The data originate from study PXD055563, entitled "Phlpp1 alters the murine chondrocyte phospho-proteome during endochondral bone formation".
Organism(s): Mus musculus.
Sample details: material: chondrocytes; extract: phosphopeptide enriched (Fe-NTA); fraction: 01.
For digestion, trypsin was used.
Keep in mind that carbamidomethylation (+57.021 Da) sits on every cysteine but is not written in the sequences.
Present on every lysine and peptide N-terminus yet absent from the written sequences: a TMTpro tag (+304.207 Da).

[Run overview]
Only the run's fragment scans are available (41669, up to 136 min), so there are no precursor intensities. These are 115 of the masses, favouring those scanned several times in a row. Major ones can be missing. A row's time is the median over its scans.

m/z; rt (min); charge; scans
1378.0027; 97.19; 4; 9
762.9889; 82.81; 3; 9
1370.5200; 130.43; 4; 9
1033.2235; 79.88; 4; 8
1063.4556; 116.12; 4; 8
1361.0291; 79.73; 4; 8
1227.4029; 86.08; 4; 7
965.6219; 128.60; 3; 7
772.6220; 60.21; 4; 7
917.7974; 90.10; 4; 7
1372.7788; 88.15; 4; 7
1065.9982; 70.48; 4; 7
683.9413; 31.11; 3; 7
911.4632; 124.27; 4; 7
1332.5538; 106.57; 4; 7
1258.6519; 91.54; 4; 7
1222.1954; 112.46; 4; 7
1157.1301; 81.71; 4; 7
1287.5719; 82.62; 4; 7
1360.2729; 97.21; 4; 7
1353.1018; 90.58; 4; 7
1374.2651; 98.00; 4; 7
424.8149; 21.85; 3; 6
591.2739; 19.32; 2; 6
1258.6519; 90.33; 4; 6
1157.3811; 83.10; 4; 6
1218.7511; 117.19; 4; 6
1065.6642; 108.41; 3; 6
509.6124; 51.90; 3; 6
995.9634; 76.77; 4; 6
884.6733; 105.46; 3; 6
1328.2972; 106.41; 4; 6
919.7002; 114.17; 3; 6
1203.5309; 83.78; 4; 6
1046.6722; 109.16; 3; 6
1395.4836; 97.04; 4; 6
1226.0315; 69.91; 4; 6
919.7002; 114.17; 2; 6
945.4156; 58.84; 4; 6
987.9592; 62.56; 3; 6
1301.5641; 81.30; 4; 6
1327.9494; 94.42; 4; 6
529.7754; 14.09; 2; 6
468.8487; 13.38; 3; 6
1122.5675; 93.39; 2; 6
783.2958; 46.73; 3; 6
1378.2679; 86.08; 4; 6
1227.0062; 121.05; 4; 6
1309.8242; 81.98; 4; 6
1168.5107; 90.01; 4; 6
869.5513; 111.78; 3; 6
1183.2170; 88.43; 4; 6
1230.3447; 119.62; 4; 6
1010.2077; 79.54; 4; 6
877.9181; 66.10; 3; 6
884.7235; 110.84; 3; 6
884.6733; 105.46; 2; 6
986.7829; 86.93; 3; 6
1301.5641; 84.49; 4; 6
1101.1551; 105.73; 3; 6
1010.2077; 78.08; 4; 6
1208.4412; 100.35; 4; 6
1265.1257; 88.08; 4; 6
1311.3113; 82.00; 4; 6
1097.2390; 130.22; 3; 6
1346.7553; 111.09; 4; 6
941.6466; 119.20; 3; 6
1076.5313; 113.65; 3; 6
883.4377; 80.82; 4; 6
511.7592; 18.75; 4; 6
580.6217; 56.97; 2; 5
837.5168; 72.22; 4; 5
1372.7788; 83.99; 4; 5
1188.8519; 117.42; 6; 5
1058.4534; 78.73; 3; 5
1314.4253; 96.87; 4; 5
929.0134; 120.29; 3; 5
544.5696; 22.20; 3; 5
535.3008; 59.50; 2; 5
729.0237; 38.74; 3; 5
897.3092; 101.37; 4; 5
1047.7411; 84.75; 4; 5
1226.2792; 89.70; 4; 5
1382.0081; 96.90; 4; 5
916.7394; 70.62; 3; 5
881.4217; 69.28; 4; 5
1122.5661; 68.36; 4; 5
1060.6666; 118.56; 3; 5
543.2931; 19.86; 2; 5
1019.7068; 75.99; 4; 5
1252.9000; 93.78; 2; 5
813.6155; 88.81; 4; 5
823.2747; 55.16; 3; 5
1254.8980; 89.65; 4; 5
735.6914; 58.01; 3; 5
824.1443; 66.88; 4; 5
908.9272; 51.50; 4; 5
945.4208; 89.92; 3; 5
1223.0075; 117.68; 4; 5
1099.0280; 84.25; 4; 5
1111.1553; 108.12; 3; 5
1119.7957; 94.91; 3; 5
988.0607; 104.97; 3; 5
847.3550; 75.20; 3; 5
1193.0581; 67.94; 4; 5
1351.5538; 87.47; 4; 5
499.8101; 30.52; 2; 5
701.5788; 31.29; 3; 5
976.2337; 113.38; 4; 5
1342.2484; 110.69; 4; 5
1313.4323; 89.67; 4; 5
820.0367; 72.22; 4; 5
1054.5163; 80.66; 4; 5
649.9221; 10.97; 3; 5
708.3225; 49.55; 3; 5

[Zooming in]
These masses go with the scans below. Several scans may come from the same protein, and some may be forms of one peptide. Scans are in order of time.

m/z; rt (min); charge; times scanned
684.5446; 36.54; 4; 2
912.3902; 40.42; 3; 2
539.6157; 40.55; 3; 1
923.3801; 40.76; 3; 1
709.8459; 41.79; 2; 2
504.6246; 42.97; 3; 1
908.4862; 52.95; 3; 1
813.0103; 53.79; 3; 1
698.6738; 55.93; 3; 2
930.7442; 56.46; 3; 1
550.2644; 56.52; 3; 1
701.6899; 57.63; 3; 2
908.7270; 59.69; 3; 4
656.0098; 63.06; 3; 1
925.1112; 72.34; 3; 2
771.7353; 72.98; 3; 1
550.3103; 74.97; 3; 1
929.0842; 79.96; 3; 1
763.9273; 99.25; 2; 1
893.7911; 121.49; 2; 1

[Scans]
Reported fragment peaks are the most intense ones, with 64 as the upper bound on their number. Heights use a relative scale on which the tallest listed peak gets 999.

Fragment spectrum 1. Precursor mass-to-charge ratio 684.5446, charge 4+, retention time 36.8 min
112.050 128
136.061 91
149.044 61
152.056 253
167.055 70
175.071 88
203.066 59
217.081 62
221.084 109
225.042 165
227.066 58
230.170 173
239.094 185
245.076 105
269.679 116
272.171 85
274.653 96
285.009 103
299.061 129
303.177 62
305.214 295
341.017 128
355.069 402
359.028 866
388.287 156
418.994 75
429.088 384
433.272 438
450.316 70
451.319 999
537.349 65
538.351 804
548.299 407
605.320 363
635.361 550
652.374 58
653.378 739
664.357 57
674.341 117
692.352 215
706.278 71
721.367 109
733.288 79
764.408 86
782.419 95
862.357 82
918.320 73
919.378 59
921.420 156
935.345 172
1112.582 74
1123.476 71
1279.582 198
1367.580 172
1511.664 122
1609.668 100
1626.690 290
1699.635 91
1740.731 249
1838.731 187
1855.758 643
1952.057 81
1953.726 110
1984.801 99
Top candidate: QN(deam)GS(ph)NDSDRYSDNDEDSK
Probability correct: 80%
Competing matches: -
Source protein: Lamina-associated polypeptide 2, isoforms beta/delta/epsilon/gamma (Tmpo, Q61029), if the peptide is right
Marked peaks: y1 at 451.319, y2 at 538.351, y3 at 653.378, b14-H3PO4 at 1855.758, y3-H2O at 635.361, b1 at 433.272, b2 at 548.299, b3 at 605.320, cleaved tag at 305.214, b12-H3PO4 at 1626.690, b13-H3PO4 at 1740.731, b11-H3PO4 at 1511.664, b4-H3PO4 at 674.341, y2(2+) at 269.679, b14 at 1953.726, int DE at 245.076, b15-H3PO4 at 1984.801, y4 at 782.419, int DS-CO at 175.071, y4-H2O at 764.408, int DE-CO at 217.081, int DS at 203.066, int DE-H2O at 227.066

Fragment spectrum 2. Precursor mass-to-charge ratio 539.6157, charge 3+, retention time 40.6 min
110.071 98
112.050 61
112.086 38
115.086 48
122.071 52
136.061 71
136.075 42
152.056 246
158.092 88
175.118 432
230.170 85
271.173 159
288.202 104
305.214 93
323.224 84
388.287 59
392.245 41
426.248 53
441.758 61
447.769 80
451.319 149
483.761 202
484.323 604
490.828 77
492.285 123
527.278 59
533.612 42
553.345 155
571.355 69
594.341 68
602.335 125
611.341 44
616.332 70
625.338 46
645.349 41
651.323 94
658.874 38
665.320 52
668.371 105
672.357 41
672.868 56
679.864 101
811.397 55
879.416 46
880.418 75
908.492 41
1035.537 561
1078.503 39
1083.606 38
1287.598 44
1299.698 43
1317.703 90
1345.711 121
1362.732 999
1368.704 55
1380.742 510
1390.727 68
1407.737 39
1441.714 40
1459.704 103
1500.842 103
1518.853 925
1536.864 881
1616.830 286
Top candidate: STTTRDS(ph)PVLR
Probability correct: 99%
Competing matches: -
Source protein: Microtubule cross-linking factor 2 (Mtcl2, E1U8D0)
Marked peaks: y4 at 484.323, b7-H3PO4 at 1035.537, y1 at 175.118, p at 1616.830, b6(2+) at 483.761, y2-NH3 at 271.173, y5-H3PO4 at 553.345, y6-H3PO4 at 668.371, y2 at 288.202, y5 at 651.323, cleaved tag at 305.214, y1-NH3 at 158.092, b9-H3PO4(2+) at 616.332, b3 at 594.341, b10-H3PO4(2+) at 672.868, b5(2+) at 426.248, b9(2+) at 665.320, p-H2O(3+) at 533.612, b1 at 392.245, immonium R-NH3 at 112.086

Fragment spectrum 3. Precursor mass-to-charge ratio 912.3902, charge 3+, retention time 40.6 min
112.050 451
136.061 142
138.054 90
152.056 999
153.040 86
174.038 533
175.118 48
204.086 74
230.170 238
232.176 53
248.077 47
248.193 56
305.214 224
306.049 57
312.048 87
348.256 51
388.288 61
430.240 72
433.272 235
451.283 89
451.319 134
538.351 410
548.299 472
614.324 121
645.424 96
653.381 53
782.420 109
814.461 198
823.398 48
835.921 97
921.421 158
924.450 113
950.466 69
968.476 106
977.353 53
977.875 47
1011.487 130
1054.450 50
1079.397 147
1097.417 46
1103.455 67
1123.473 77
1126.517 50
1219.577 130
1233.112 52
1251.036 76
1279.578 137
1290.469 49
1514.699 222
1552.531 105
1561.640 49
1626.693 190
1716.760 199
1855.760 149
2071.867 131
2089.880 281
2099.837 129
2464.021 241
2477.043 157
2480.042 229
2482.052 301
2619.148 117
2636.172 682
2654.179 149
Top candidate: QN(deam)GS(ph)NDSDRYSDNDEDSK
Probability correct: 85%
Competing matches: -
Source protein: Lamina-associated polypeptide 2, isoforms beta/delta/epsilon/gamma (Tmpo, Q61029)
Marked peaks: b2 at 548.299, y2 at 538.351, y16-H3PO4 at 2089.880, b1 at 433.272, cleaved tag at 305.214, y10-H2O at 1514.699, y12-H2O at 1716.760, b12-H3PO4 at 1626.693, b14-H3PO4 at 1855.760, y1 at 451.319, y6 at 1011.487, b16-H3PO4 at 2099.837, y4 at 782.420, y3 at 653.381, y7 at 1126.517

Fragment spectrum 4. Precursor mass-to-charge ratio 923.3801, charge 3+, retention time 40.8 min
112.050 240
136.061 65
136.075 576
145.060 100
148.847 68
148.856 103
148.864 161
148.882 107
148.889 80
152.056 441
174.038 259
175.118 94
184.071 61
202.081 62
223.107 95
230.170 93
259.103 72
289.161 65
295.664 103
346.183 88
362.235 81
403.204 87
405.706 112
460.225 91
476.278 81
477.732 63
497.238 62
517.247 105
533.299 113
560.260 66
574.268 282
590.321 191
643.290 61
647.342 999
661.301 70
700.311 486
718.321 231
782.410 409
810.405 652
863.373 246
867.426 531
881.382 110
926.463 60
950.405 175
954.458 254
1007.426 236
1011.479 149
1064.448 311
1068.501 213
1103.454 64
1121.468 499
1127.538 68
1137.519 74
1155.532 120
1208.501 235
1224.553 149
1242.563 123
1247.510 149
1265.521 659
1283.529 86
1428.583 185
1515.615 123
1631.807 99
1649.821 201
Top candidate: GGGGGGYGSGGSSYGSGGGS(ph)YGSGGGGGGGR
Probability correct: 70%
Competing matches: GGGGGGYGSGGSSYGSGGGSYGS(ph)GGGGGGGR, probability 30%
The peaks do not settle the modification site.
Source protein: Keratin, type II cytoskeletal 1 (KRT1, P04264, Homo sapiens) (or a close relative), a common contaminant
Marked peaks (first sequence): b6 at 647.342, y17-H3PO4 at 1265.521, b7 at 810.405, immonium Y at 136.075, b8 at 867.426, y15-H3PO4 at 1121.468, y10-H2O at 700.311, a7 at 782.410, y14-H3PO4 at 1064.448, y8 at 574.268, b9 at 954.458, y11-H2O at 863.373, y13-H3PO4 at 1007.426, y16-H3PO4 at 1208.501, y10 at 718.321, b11 at 1068.501, b5 at 590.321, y18-H3PO4 at 1428.583, y12-H3PO4 at 950.405, b13-H2O at 1224.553, b10 at 1011.479, b13 at 1242.563, y19-H3PO4 at 1515.615, b12 at 1155.532, b4 at 533.299, y11 at 881.382, y7 at 517.247, int GS at 145.060, y1 at 175.118, y6 at 460.225, y4 at 346.183, y5 at 403.204, b3 at 476.278, b1 at 362.235, b12-H2O at 1137.519, int GSGG at 259.103, y9 at 661.301, a12 at 1127.538, y3 at 289.161, int GSG at 202.081, y9-H2O at 643.290, int GSG-H2O at 184.071, a9 at 926.463

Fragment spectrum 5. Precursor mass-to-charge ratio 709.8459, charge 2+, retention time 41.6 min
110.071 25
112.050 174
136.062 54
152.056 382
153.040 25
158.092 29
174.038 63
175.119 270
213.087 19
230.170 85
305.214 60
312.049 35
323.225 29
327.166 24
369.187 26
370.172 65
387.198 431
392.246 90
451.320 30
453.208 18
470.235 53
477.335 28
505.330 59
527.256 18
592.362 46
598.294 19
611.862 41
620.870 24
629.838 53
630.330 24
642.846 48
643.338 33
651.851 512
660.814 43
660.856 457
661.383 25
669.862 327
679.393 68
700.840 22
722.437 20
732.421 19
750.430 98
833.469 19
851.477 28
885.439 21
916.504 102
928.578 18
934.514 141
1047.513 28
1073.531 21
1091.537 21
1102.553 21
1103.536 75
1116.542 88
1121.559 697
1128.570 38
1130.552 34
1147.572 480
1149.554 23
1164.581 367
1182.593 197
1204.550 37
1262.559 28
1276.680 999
Top candidate: SISSATT(ph)PDR
Probability correct: 99%
Competing matches: -
Source protein: MAP/microtubule affinity-regulating kinase 3 (Mark3, Q03141)
Marked peaks: p-H3PO4(2+) at 660.856, y3 at 387.198, y1 at 175.119, b7-H3PO4 at 934.514, b5 at 750.430, b1 at 392.246, b4 at 679.393, y3-NH3 at 370.172, cleaved tag at 305.214, b2 at 505.330, y4-H3PO4 at 470.235, b3 at 592.362, y1-NH3 at 158.092, a2 at 477.335, b6 at 851.477, y3-H2O at 369.187, b4-H2O at 661.383, p-H2O(2+) at 700.840, a5 at 722.437, b5-H2O at 732.421, b6-H2O at 833.469

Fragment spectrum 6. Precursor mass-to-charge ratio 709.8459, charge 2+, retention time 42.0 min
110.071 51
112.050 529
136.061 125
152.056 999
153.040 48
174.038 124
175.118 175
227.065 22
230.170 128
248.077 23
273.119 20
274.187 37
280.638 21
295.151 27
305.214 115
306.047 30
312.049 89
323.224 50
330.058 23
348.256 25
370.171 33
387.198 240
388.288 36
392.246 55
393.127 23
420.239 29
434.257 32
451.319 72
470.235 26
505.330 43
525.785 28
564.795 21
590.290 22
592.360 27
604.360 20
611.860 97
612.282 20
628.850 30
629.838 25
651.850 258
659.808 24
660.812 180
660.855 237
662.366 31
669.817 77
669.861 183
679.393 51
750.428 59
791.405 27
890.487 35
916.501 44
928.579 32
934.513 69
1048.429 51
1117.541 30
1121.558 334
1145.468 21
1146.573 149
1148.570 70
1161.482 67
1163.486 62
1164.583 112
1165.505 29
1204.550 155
The same precursor as scan 5 and at about the same time. Recurring here: that scan's b1, b2, b3, b4, b5, y1 and y3.
Top candidate: SISSATT(ph)PDR
Probability correct: 95%
Competing matches: -
Source protein: MAP/microtubule affinity-regulating kinase 3 (Mark3, Q03141)
Marked peaks: y3 at 387.198, p-H3PO4(2+) at 660.855, y1 at 175.118, cleaved tag at 305.214, b7-H3PO4 at 934.513, b5 at 750.428, b1 at 392.246, b4 at 679.393, b2 at 505.330, y3-NH3 at 370.171, b3 at 592.360, y4-H3PO4 at 470.235, y2-NH3 at 273.119

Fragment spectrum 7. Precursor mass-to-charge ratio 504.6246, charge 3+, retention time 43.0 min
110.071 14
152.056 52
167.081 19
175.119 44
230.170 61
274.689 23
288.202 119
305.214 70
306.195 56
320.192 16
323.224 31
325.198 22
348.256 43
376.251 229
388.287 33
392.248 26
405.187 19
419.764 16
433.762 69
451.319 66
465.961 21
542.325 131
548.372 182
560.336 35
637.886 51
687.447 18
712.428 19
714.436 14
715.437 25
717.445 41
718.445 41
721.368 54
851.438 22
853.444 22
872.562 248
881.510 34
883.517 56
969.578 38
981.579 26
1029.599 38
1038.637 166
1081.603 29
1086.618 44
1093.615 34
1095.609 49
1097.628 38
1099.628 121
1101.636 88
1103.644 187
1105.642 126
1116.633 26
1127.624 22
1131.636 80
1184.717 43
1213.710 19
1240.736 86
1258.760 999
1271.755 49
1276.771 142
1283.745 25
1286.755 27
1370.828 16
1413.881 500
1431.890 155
Top candidate: APS(ph)PARPK
Probability correct: 99%
Competing matches: -
Source protein: Microtubule cross-linking factor 2 (Mtcl2, E1U8D0)
Marked peaks: y5 at 872.562, b1 at 376.251, y2 at 548.372, y7-H3PO4 at 1038.637, b3-H3PO4 at 542.325, cleaved tag at 305.214, b6-H3PO4(2+) at 433.762, y1 at 451.319, a1 at 348.256, y2(2+) at 274.689, int PAR at 325.198, y3-NH3 at 687.447

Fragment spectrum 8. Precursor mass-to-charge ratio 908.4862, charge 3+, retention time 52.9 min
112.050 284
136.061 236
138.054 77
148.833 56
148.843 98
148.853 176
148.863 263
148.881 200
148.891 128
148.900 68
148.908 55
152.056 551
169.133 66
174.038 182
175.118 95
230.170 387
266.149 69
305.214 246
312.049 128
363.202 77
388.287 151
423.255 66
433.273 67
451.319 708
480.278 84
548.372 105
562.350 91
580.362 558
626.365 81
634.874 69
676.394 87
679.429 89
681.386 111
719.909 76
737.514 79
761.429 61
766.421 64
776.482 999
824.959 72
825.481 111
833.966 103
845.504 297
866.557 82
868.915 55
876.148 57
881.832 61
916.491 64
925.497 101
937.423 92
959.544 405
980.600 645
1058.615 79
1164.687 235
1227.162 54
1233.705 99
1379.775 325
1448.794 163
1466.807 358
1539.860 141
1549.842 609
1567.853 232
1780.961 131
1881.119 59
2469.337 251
Top candidate: KENPSSQSTVNS(ph)PVEK
Probability correct: 99%
Competing matches: -
Source protein: Meiosis regulator and mRNA stability factor 1 (Marf1, Q8BJ34)
Marked peaks: y4 at 776.482, y1 at 451.319, b3 at 980.600, b9-H2O at 1549.842, y2 at 580.362, y6-H3PO4 at 959.544, b8 at 1466.807, b7 at 1379.775, y5-H3PO4 at 845.504, cleaved tag at 305.214, b5 at 1164.687, b9 at 1567.853, b8-H2O at 1448.794, a9 at 1539.860, b11 at 1780.961, b7-H2O(2+) at 681.386, b10(2+) at 833.966, b12-H3PO4(2+) at 925.497, b6-H2O at 1233.705, y2-H2O at 562.350, y3 at 679.429, y6-H3PO4(2+) at 480.278, b2 at 866.557, b6(2+) at 626.365, y7-H3PO4 at 1058.615, b1 at 737.514, b10-H2O(2+) at 824.959, y5-H3PO4(2+) at 423.255

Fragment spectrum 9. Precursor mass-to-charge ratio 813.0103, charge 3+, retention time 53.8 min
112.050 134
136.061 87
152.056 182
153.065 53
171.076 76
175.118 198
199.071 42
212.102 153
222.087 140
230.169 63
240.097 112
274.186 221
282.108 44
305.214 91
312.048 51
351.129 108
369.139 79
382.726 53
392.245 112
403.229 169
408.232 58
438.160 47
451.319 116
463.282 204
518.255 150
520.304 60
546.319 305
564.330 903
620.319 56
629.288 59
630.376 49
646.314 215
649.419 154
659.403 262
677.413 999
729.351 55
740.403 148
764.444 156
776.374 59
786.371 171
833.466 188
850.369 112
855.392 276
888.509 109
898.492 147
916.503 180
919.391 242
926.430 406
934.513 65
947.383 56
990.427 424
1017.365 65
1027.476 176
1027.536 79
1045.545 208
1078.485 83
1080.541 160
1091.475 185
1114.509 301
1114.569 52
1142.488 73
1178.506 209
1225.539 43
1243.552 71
Top candidate: SATLSS(ph)TESTAS(ph)GM(ox)QDEVR
Probability correct: 80%
Competing matches: SATLSST(ph)ESTAS(ph)GM(ox)QDEVR, probability 20%
The peaks do not settle the modification site.
Source protein: A-kinase anchor protein 12 (Akap12, Q9WTQ5)
Marked peaks (first sequence): b4 at 677.413, b3 at 564.330, y9-H3PO4 at 990.427, b3-H2O at 546.319, b4-H2O at 659.403, y8-H3PO4 at 919.391, y2 at 274.186, y5 at 646.314, y11-H3PO4 at 1178.506, b2 at 463.282, y1 at 175.118, b6-H3PO4 at 833.466, y10-H3PO4 at 1091.475, y7-CH4SO at 786.371, y3 at 403.229, b5 at 764.444, a4 at 649.419, y4 at 518.255, b1 at 392.245, y7 at 850.369, cleaved tag at 305.214, b7-H3PO4 at 934.513, y8 at 1017.365, y5-NH3 at 629.288, y6-CH4SO at 729.351

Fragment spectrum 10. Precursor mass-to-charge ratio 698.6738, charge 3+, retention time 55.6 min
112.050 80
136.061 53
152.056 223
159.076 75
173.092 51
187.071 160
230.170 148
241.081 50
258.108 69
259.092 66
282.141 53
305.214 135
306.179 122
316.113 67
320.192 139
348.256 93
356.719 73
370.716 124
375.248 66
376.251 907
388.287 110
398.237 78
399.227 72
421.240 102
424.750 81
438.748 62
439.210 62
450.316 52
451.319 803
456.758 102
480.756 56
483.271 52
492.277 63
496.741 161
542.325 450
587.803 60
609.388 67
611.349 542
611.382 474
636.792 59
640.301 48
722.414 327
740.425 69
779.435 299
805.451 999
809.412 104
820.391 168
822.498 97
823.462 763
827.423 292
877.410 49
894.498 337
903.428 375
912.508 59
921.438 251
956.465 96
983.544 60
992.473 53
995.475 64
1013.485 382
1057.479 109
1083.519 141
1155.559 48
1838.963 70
Top candidate: APS(ph)PTTAAGEESCK
Probability correct: 99%
Competing matches: -
Source protein: Microtubule cross-linking factor 2 (Mtcl2, E1U8D0)
Marked peaks: b1 at 376.251, y1 at 451.319, y2 at 611.349, b3-H3PO4 at 542.325, y6 at 1013.485, y4 at 827.423, b6-H2O at 921.438, b5-H2O at 820.391, int GE at 187.071, cleaved tag at 305.214, y2(2+) at 306.179, y4-H2O at 809.412, y5 at 956.465, a1 at 348.256, int GE-CO at 159.076, b5-H3PO4 at 740.425, int AGE at 258.108, int GEE at 316.113, int EE at 259.092, y6-H2O at 995.475, b8-H3PO4 at 983.544, b7-H3PO4 at 912.508, b7-H2O at 992.473, int TA at 173.092, int EE-H2O at 241.081, b3 at 640.301, y8 at 1155.559

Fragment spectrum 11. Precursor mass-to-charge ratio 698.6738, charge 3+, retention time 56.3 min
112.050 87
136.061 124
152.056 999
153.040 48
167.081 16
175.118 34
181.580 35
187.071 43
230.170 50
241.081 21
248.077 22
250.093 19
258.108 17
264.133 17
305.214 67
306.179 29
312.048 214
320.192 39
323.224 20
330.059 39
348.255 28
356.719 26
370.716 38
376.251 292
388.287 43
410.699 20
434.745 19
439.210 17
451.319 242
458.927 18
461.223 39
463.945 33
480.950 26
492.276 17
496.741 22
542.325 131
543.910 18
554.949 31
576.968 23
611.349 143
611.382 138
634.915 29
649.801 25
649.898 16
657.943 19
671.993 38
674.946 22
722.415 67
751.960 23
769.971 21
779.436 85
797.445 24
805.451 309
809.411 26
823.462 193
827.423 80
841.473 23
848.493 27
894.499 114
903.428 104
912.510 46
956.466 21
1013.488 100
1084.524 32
Same precursor as scan 10. Recurring here: scan 10's b1, y1, y2, y2(2+), y4, y5 and y6.
Top candidate: APS(ph)PTTAAGEESCK
Probability correct: 98%
Competing matches: -
Source protein: Microtubule cross-linking factor 2 (Mtcl2, E1U8D0)
Marked peaks: b1 at 376.251, y1 at 451.319, y2 at 611.349, b3-H3PO4 at 542.325, y6 at 1013.488, y4 at 827.423, cleaved tag at 305.214, b7-H3PO4 at 912.510, y7 at 1084.524, y2(2+) at 306.179, a1 at 348.255, y4-H2O at 809.411, b6-H3PO4 at 841.473, y5 at 956.466, int AGE at 258.108

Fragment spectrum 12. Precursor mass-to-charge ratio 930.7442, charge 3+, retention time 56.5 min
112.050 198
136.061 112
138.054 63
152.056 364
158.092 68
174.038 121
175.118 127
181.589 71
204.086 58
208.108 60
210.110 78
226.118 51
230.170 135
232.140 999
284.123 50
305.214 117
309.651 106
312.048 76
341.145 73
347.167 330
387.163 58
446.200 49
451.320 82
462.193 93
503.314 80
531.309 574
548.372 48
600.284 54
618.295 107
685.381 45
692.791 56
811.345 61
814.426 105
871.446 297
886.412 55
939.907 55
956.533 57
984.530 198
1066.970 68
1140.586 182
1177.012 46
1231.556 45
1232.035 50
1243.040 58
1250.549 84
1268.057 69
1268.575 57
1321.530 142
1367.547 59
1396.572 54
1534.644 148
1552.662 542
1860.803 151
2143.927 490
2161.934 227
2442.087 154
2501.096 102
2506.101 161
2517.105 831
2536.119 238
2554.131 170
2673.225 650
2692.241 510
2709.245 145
Top candidate: PEPGEGLSS(ph)PAGGSYETGDRDDGR
Probability correct: 98%
Competing matches: -
Source protein: Myocyte-specific enhancer factor 2D (Mef2d, Q63943)
Marked peaks: y2 at 232.140, b2 at 531.309, y15 at 1552.662, y3 at 347.167, b6 at 871.446, y22-H3PO4 at 2161.934, b7 at 984.530, b9-H3PO4 at 1140.586, y15-H2O at 1534.644, y1 at 175.118, cleaved tag at 305.214, y5 at 618.295, y5(2+) at 309.651, b5 at 814.426, y4 at 462.193, a2 at 503.314, int PGEG at 341.145, y1-NH3 at 158.092, y16-H3PO4(2+) at 811.345, y13-NH3 at 1367.547, y7-NH3(2+) at 387.163, a7 at 956.533, y13(2+) at 692.791, y19-H3PO4(2+) at 939.907, y5-H2O at 600.284, int PAG at 226.118, int EPG at 284.123, y8(2+) at 446.200, b4 at 685.381

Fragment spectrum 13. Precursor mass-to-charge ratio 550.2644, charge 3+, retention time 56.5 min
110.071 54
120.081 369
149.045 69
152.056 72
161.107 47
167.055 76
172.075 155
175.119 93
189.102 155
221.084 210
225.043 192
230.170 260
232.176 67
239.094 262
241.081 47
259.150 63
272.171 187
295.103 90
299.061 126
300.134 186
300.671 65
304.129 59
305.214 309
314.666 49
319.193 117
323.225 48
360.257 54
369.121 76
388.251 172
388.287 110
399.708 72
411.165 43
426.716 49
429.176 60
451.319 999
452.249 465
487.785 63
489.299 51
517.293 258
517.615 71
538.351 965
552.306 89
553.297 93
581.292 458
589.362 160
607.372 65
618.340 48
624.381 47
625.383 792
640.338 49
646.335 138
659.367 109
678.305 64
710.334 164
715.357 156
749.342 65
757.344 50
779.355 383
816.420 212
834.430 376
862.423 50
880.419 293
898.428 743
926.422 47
Top candidate: M(ox)EES(ph)FSSK
Probability correct: 98%
Competing matches: -
Source protein: Lamina-associated polypeptide 2, isoforms beta/delta/epsilon/gamma (Tmpo, Q61029)
Marked peaks: y1 at 451.319, y2 at 538.351, y3 at 625.383, b1 at 452.249, b2 at 581.292, b4-H3PO4 at 779.355, immonium F at 120.081, cleaved tag at 305.214, b2-CH4SO at 517.293, b3 at 710.334, b3-CH4SO at 646.335, a2 at 553.297, y3-H2O at 607.372, b5-H3PO4 at 926.422

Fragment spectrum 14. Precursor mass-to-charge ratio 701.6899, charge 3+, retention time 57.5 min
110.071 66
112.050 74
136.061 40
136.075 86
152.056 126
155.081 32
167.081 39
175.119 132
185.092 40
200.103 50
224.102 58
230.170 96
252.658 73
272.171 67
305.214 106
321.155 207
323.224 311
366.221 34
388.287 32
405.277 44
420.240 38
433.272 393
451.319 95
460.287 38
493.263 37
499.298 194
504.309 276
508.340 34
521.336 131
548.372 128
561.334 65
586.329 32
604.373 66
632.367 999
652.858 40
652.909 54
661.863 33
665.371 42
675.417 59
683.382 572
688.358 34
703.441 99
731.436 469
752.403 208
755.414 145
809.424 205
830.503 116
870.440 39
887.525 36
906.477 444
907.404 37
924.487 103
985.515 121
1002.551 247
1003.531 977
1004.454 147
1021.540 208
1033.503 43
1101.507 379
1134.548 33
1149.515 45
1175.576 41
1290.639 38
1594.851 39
Top candidate: QAQVVGDPPGS(ph)PSPVQR
Probability correct: 99%
Competing matches: -
Source protein: Myosin IXb (Myo9b, E9PZW8)
Marked peaks: b3 at 632.367, y10-H3PO4 at 1003.531, y6 at 683.382, b4 at 731.436, y9-H3PO4 at 906.477, b1 at 433.272, y10 at 1101.507, b2 at 504.309, b7 at 1002.551, y7-H3PO4 at 752.403, y8-H3PO4 at 809.424, y4 at 499.298, y9 at 1004.454, y1 at 175.119, b5 at 830.503, cleaved tag at 305.214, a4 at 703.441, a3 at 604.373, int AQ at 200.103, a1 at 405.277, y6-H2O at 665.371, y12-H3PO4 at 1175.576, int PS at 185.092, int PS-H2O at 167.081, y8 at 907.404, b6 at 887.525, int PG at 155.081, y5 at 586.329

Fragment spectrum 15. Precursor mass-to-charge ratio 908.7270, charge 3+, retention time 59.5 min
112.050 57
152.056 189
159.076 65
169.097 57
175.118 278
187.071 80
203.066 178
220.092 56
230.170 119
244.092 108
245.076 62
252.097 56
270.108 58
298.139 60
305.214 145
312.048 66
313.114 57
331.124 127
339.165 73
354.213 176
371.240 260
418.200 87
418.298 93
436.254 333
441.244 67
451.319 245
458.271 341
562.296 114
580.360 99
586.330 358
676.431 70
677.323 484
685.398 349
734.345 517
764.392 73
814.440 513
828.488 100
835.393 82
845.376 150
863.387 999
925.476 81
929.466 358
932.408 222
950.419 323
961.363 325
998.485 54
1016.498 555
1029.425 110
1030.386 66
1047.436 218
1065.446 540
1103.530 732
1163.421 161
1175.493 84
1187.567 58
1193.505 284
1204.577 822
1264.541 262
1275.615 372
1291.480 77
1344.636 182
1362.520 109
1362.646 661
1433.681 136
Top candidate: MGS(ph)DGESDQASATSSDEVQSPVR
Probability correct: 99%
Competing matches: -
Source protein: Cyclin-dependent kinase 16 (Cdk16, Q04735)
Marked peaks: b6-H3PO4 at 863.387, y11 at 1204.577, y10 at 1103.530, y13 at 1362.646, y9 at 1016.498, b8-H3PO4 at 1065.446, b5-H3PO4 at 734.345, y7 at 814.440, b4-H3PO4 at 677.323, y12 at 1275.615, y5 at 586.330, y8 at 929.466, y6 at 685.398, y4 at 458.271, b1 at 436.254, b6 at 961.363, b7-H3PO4 at 950.419, b9-H3PO4 at 1193.505, y1 at 175.118, b10-H3PO4 at 1264.541, y3 at 371.240, y13-H2O at 1344.636, int SD at 203.066, y3-NH3 at 354.213, b8 at 1163.421, cleaved tag at 305.214, y14 at 1433.681, int SDQ at 331.124, b3-H3PO4 at 562.296, b10 at 1362.520, int DQ at 244.092, int GE at 187.071, b9 at 1291.480, y4-NH3 at 441.244, b7-H2O at 1030.386, int AS at 159.076, int DE at 245.076, int SDQ-H2O at 313.114, y9-H2O at 998.485

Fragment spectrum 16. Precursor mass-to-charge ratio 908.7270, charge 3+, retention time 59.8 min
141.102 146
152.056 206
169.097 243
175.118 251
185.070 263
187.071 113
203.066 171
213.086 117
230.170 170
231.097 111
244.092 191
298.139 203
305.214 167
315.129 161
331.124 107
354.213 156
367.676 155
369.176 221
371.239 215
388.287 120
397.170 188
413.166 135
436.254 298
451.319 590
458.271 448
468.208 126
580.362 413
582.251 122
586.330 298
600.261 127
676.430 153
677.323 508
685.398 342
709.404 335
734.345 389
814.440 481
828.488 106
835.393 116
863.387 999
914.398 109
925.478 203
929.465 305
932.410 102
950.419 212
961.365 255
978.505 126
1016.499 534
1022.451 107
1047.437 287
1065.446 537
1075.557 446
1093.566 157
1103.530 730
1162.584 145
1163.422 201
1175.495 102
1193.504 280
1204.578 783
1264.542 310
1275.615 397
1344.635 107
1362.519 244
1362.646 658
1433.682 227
The same precursor as scan 15 and at about the same time. The peaks in common include scan 15's y7, y8, y9, y10, y11, y12, y13 and y14.
Top candidate: MGS(ph)DGESDQASATSSDEVQSPVR
Probability correct: 99%
Competing matches: -
Source protein: Cyclin-dependent kinase 16 (Cdk16, Q04735)
Marked peaks: b6-H3PO4 at 863.387, y11 at 1204.578, y10 at 1103.530, y13 at 1362.646, b8-H3PO4 at 1065.446, y9 at 1016.499, b4-H3PO4 at 677.323, y7 at 814.440, y4 at 458.271, y12 at 1275.615, b5-H3PO4 at 734.345, y6 at 685.398, b10-H3PO4 at 1264.542, y8 at 929.465, y5 at 586.330, b1 at 436.254, b9-H3PO4 at 1193.504, b6 at 961.365, y1 at 175.118, b10 at 1362.519, y14 at 1433.682, y3 at 371.239, b7-H3PO4 at 950.419, b8 at 1163.422, int DQ at 244.092, int SD at 203.066, cleaved tag at 305.214, int DQA at 315.129, y3-NH3 at 354.213, int GE at 187.071, y13-H2O at 1344.635, int SDQ at 331.124

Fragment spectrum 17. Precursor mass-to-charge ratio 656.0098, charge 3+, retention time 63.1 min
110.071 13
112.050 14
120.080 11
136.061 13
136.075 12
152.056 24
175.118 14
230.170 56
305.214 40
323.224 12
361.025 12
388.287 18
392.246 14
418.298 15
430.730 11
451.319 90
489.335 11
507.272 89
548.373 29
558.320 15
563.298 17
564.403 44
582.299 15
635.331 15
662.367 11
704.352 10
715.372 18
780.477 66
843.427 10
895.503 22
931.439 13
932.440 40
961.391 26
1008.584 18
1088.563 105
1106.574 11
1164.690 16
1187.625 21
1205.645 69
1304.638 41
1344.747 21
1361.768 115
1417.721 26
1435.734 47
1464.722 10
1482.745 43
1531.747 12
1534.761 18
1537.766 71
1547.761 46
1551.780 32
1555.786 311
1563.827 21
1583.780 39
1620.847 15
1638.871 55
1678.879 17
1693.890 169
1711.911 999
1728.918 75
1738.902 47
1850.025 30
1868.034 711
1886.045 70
Top candidate: SDQS(ph)RLDSELK
Probability correct: 99%
Competing matches: -
Source protein: Keratin, type II cytoskeletal 1 (KRT1, P04264, Homo sapiens) (or a close relative), a common contaminant
Marked peaks: y9-H3PO4 at 1361.768, b7-H3PO4 at 1088.563, y1 at 451.319, b2 at 507.272, y4 at 780.477, y2 at 564.403, b9-H3PO4 at 1304.638, cleaved tag at 305.214, b10-H3PO4 at 1417.721, y5 at 895.503, y6 at 1008.584, y7 at 1164.690, b3 at 635.331, b1 at 392.246, b5-H3PO4(2+) at 430.730, b4-H3PO4 at 704.352

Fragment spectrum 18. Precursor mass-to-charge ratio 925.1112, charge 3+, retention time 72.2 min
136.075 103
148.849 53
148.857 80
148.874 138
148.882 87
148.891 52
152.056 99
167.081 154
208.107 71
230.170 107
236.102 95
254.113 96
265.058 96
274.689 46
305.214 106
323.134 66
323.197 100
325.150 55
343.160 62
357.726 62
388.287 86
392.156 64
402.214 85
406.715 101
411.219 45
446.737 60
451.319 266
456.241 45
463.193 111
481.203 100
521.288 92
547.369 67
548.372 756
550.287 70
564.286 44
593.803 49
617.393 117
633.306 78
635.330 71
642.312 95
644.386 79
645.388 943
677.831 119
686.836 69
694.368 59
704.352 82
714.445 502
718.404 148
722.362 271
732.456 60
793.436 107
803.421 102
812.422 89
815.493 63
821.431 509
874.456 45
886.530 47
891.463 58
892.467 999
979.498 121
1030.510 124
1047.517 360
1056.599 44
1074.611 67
Top candidate: TDNSVASS(ph)PSSAISTATPS(ph)PK
Probability correct: 85%
Competing matches: TDNSVASSPS(ph)SAISTATPS(ph)PK, probability 5%; TDNSVASSPSS(ph)AISTATPS(ph)PK, probability 5%
The peaks do not settle the modification site.
Source protein: Lysine-specific demethylase 6A (Kdm6a, O70546)
Marked peaks (first sequence): b6 at 892.467, y2 at 548.372, b5 at 821.431, y4-H3PO4 at 714.445, b4 at 722.362, y1 at 451.319, b7 at 979.498, y3-H3PO4 at 617.393, a5 at 793.436, cleaved tag at 305.214, b5-H2O at 803.421, y4(2+) at 406.715, int S(ph)P at 265.058, b2 at 521.288, y4 at 812.422, b4-H2O at 704.352, b3 at 635.330, y8-H3PO4 at 1074.611, y5-H3PO4 at 815.493, int PSSA at 343.160, y4-H3PO4(2+) at 357.726, a4 at 694.368, y6-H3PO4 at 886.530, y2(2+) at 274.689, b6-H2O at 874.456, int PSSAI at 456.241

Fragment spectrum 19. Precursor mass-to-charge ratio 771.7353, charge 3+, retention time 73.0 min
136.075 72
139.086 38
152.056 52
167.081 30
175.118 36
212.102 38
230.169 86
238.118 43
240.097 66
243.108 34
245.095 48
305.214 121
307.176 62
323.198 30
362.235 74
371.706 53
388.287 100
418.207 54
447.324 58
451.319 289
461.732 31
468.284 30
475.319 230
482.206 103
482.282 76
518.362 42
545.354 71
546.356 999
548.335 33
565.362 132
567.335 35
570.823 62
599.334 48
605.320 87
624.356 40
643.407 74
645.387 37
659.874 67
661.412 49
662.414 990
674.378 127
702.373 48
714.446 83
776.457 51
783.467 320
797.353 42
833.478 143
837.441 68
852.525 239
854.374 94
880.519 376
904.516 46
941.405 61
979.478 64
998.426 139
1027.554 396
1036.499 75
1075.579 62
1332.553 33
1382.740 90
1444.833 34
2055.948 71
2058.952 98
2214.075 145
Top candidate: GIAPAS(ph)PM(ox)LGNAGNPNK
Probability correct: 99%
Competing matches: -
Source protein: MAP/microtubule affinity-regulating kinase 3 (Mark3, Q03141)
Marked peaks: b3 at 546.356, y3 at 662.414, b8-H3PO4 at 1027.554, b7-H3PO4 at 880.519, b6-H3PO4 at 783.467, y1 at 451.319, b2 at 475.319, y5 at 833.478, y2 at 565.362, cleaved tag at 305.214, b12-H3PO4 at 1382.740, b5 at 714.446, b1 at 362.235, b4 at 643.407, y8 at 1075.579, a2 at 447.324, y4 at 776.457, int PM(ox) at 245.095, y6 at 904.516, a3 at 518.362, int NP at 212.102, y3-NH3 at 645.387, int GNA at 243.108, y2-NH3 at 548.335, y3-NH3(2+) at 323.198

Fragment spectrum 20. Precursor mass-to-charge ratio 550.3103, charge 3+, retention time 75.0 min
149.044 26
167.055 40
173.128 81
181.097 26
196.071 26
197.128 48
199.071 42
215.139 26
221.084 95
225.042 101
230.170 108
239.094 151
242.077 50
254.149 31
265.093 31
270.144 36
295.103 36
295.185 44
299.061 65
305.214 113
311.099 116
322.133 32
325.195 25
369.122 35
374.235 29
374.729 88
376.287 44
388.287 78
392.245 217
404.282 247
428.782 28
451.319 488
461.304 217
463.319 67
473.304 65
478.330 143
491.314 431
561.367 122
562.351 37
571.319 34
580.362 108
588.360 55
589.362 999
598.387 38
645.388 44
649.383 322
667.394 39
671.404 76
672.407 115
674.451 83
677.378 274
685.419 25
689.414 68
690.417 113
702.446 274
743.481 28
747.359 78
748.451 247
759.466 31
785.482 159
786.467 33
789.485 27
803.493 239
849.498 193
Top candidate: VGQITVS(ph)EK
Probability correct: 99%
Competing matches: -
Source protein: Myosin IXb (Myo9b, E9PZW8)
Marked peaks: b3 at 589.362, y1 at 451.319, y3-H3PO4 at 649.383, b4 at 702.446, b1 at 404.282, y4-H3PO4 at 748.451, b5 at 803.493, b2 at 461.304, y5-H3PO4 at 849.498, b5-H2O at 785.482, a3 at 561.367, cleaved tag at 305.214, y2 at 580.362, y4-H3PO4(2+) at 374.729, a4 at 674.451, y3 at 747.359, int IT-H2O at 197.128, a1 at 376.287, y2-H2O at 562.351, b5-NH3 at 786.467, int IT at 215.139, y3-H3PO4(2+) at 325.195, b4-NH3 at 685.419

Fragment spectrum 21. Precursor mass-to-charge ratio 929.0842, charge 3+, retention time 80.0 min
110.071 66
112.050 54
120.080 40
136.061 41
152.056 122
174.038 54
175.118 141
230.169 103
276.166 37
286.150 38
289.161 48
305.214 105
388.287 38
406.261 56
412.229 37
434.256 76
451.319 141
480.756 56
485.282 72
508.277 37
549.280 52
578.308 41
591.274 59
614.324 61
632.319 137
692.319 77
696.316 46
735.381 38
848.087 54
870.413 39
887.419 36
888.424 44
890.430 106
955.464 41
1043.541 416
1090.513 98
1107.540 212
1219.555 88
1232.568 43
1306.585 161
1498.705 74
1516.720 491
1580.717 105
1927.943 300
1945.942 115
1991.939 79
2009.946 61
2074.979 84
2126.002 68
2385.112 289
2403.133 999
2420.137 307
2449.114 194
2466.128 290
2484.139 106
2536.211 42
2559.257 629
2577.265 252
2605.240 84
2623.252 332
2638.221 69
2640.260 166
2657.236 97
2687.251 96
Top candidate: EM(ox)DTART(ph)PLSEAEFEEIM(ox)NR
Probability correct: 55%
Competing matches: EM(ox)DT(ph)ARTPLSEAEFEEIM(ox)NR, probability 30%
The peaks do not settle the modification site.
Source protein: Cleavage and polyadenylation specificity factor subunit 6 (Cpsf6, Q6NVF9)
Marked peaks (first sequence): y13-CH4SO at 1516.720, b7-H3PO4 at 1107.540, y11-CH4SO at 1306.585, y1 at 175.118, b3-CH4SO at 632.319, y7-CH4SO at 890.430, y13 at 1580.717, cleaved tag at 305.214, y9-CH4SO at 1090.513, y10-CH4SO at 1219.555, y17-H3PO4 at 1991.939, b1 at 434.256, y4-CH4SO at 485.282, y5-CH4SO at 614.324, b15-H3PO4 at 2009.946, a1 at 406.261, y4 at 549.280, y2 at 289.161, b3 at 696.316, immonium F at 120.080

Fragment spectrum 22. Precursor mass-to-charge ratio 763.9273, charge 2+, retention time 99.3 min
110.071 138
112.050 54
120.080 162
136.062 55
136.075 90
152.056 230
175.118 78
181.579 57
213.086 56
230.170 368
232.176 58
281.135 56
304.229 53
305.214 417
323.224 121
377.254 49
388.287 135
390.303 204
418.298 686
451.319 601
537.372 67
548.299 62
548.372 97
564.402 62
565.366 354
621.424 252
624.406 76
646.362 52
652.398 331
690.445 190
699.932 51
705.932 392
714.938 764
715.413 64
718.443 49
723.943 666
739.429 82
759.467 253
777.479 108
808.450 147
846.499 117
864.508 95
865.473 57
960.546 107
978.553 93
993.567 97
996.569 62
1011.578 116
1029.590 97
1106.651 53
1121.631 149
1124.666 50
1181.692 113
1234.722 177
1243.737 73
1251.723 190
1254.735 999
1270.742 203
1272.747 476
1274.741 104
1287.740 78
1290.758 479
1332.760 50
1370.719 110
Top candidate: LFSSS(ph)GLK
Probability correct: 98%
Competing matches: -
Source protein: A-kinase anchor protein 12 (Akap12, Q9WTQ5)
Marked peaks: p-H3PO4(2+) at 714.938, b1 at 418.298, y1 at 451.319, cleaved tag at 305.214, b2 at 565.366, b3 at 652.398, y3 at 621.424, a1 at 390.303, y4-H3PO4 at 690.445, immonium F at 120.080, b5-H3PO4 at 808.450, y7-H3PO4 at 1011.578, y5-H3PO4 at 777.479, y6-H3PO4 at 864.508, b7-H3PO4 at 978.553, b4 at 739.429, a3 at 624.406, a2 at 537.372, y2 at 564.402, b6-H3PO4 at 865.473

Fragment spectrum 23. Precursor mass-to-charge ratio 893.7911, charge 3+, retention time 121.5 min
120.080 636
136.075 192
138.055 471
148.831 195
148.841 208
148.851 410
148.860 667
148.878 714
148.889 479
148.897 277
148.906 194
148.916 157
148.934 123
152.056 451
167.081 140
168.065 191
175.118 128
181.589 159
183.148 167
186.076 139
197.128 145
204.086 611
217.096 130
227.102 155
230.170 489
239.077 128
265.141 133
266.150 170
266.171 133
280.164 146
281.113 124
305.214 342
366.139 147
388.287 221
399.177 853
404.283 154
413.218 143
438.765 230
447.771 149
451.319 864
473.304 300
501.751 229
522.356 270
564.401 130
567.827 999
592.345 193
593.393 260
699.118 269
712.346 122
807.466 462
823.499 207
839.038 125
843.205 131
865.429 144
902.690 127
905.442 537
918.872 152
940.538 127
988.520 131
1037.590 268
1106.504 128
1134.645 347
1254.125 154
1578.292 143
Top candidate: VS(ph)PPAS(ph)PPISFPPAFEAAK with an M+1 precursor
Probability correct: 90%
Competing matches: -
Source protein: Histone-lysine N-methyltransferase 2C (Kmt2c, Q8BRH4)
Marked peaks: y8(2+) at 567.827, y1 at 451.319, immonium F at 120.080, b6-H3PO4 at 905.442, y8 at 1134.645, cleaved tag at 305.214, b2-H3PO4 at 473.304, y2 at 522.356, y7 at 1037.590, y3 at 593.393, int PPA at 266.150, b1 at 404.283, int FPPA at 413.218, y6 at 940.538

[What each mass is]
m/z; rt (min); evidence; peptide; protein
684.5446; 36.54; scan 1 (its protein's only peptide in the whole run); QN(deam)GS(ph)NDSDRYSDNDEDSK (uncertain); Tmpo, if the peptide is right (rests on one peptide)
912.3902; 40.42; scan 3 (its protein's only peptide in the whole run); QN(deam)GS(ph)NDSDRYSDNDEDSK; Tmpo (rests on one peptide)
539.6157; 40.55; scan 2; STTTRDS(ph)PVLR; Mtcl2
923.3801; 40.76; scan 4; GGGGGGYGSGGSSYGSGGGS(ph)YGSGGGGGGGR (site uncertain); KRT1 of Homo sapiens (or a close relative), a contaminant
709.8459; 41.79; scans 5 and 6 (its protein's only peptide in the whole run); SISSATT(ph)PDR; Mark3 (rests on one peptide)
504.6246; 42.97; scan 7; APS(ph)PARPK; Mtcl2
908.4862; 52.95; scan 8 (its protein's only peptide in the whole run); KENPSSQSTVNS(ph)PVEK; Marf1 (rests on one peptide)
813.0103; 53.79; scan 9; SATLSS(ph)TESTAS(ph)GM(ox)QDEVR (site uncertain); Akap12
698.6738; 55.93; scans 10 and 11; APS(ph)PTTAAGEESCK; Mtcl2
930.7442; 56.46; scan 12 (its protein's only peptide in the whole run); PEPGEGLSS(ph)PAGGSYETGDRDDGR; Mef2d (rests on one peptide)
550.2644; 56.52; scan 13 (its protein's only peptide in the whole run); M(ox)EES(ph)FSSK; Tmpo (rests on one peptide)
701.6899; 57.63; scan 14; QAQVVGDPPGS(ph)PSPVQR; Myo9b
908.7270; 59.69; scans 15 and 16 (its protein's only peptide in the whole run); MGS(ph)DGESDQASATSSDEVQSPVR; Cdk16 (rests on one peptide)
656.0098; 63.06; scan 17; SDQS(ph)RLDSELK; KRT1 of Homo sapiens (or a close relative), a contaminant
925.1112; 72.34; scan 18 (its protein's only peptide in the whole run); TDNSVASS(ph)PSSAISTATPS(ph)PK (site uncertain); Kdm6a (rests on one peptide)
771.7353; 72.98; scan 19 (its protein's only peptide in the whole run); GIAPAS(ph)PM(ox)LGNAGNPNK; Mark3 (rests on one peptide)
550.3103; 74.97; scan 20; VGQITVS(ph)EK; Myo9b
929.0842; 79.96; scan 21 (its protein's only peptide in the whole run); EM(ox)DTART(ph)PLSEAEFEEIM(ox)NR (site uncertain); Cpsf6 (rests on one peptide)
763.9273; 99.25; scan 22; LFSSS(ph)GLK; Akap12
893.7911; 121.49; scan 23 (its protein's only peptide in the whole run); VS(ph)PPAS(ph)PPISFPPAFEAAK with an M+1 precursor; Kmt2c (rests on one peptide)

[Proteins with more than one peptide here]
- Scans 2, 7, 10 and 11: 3 peptides of Microtubule cross-linking factor 2 (Mtcl2, E1U8D0). These scans cover residues 31-38, 1471-1481 and 1534-1547 of its 1654 residues.
- Scans 3 and 13: 2 peptides of Lamina-associated polypeptide 2, isoforms beta/delta/epsilon/gamma (Tmpo, Q61029). These scans cover residues 173-190 and 381-388 of its 452 residues. Scan 1 may belong here too.
- Scans 4 and 17: 2 peptides of Keratin, type II cytoskeletal 1 (KRT1, P04264, Homo sapiens), a common contaminant. These scans cover residues 247-257 and 519-549 of its 644 residues.
- Scans 5, 6 and 19: 2 peptides of MAP/microtubule affinity-regulating kinase 3 (Mark3, Q03141). These scans cover residues 464-480 and 543-552 of its 753 residues.
- Scans 9 and 22: 2 peptides of A-kinase anchor protein 12 (Akap12, Q9WTQ5). These scans cover residues 503-510 and 626-644 of its 1684 residues.
- Scans 14 and 20: 2 peptides of Myosin IXb (Myo9b, E9PZW8). These scans cover residues 1208-1224 and 1460-1468 of its 2128 residues.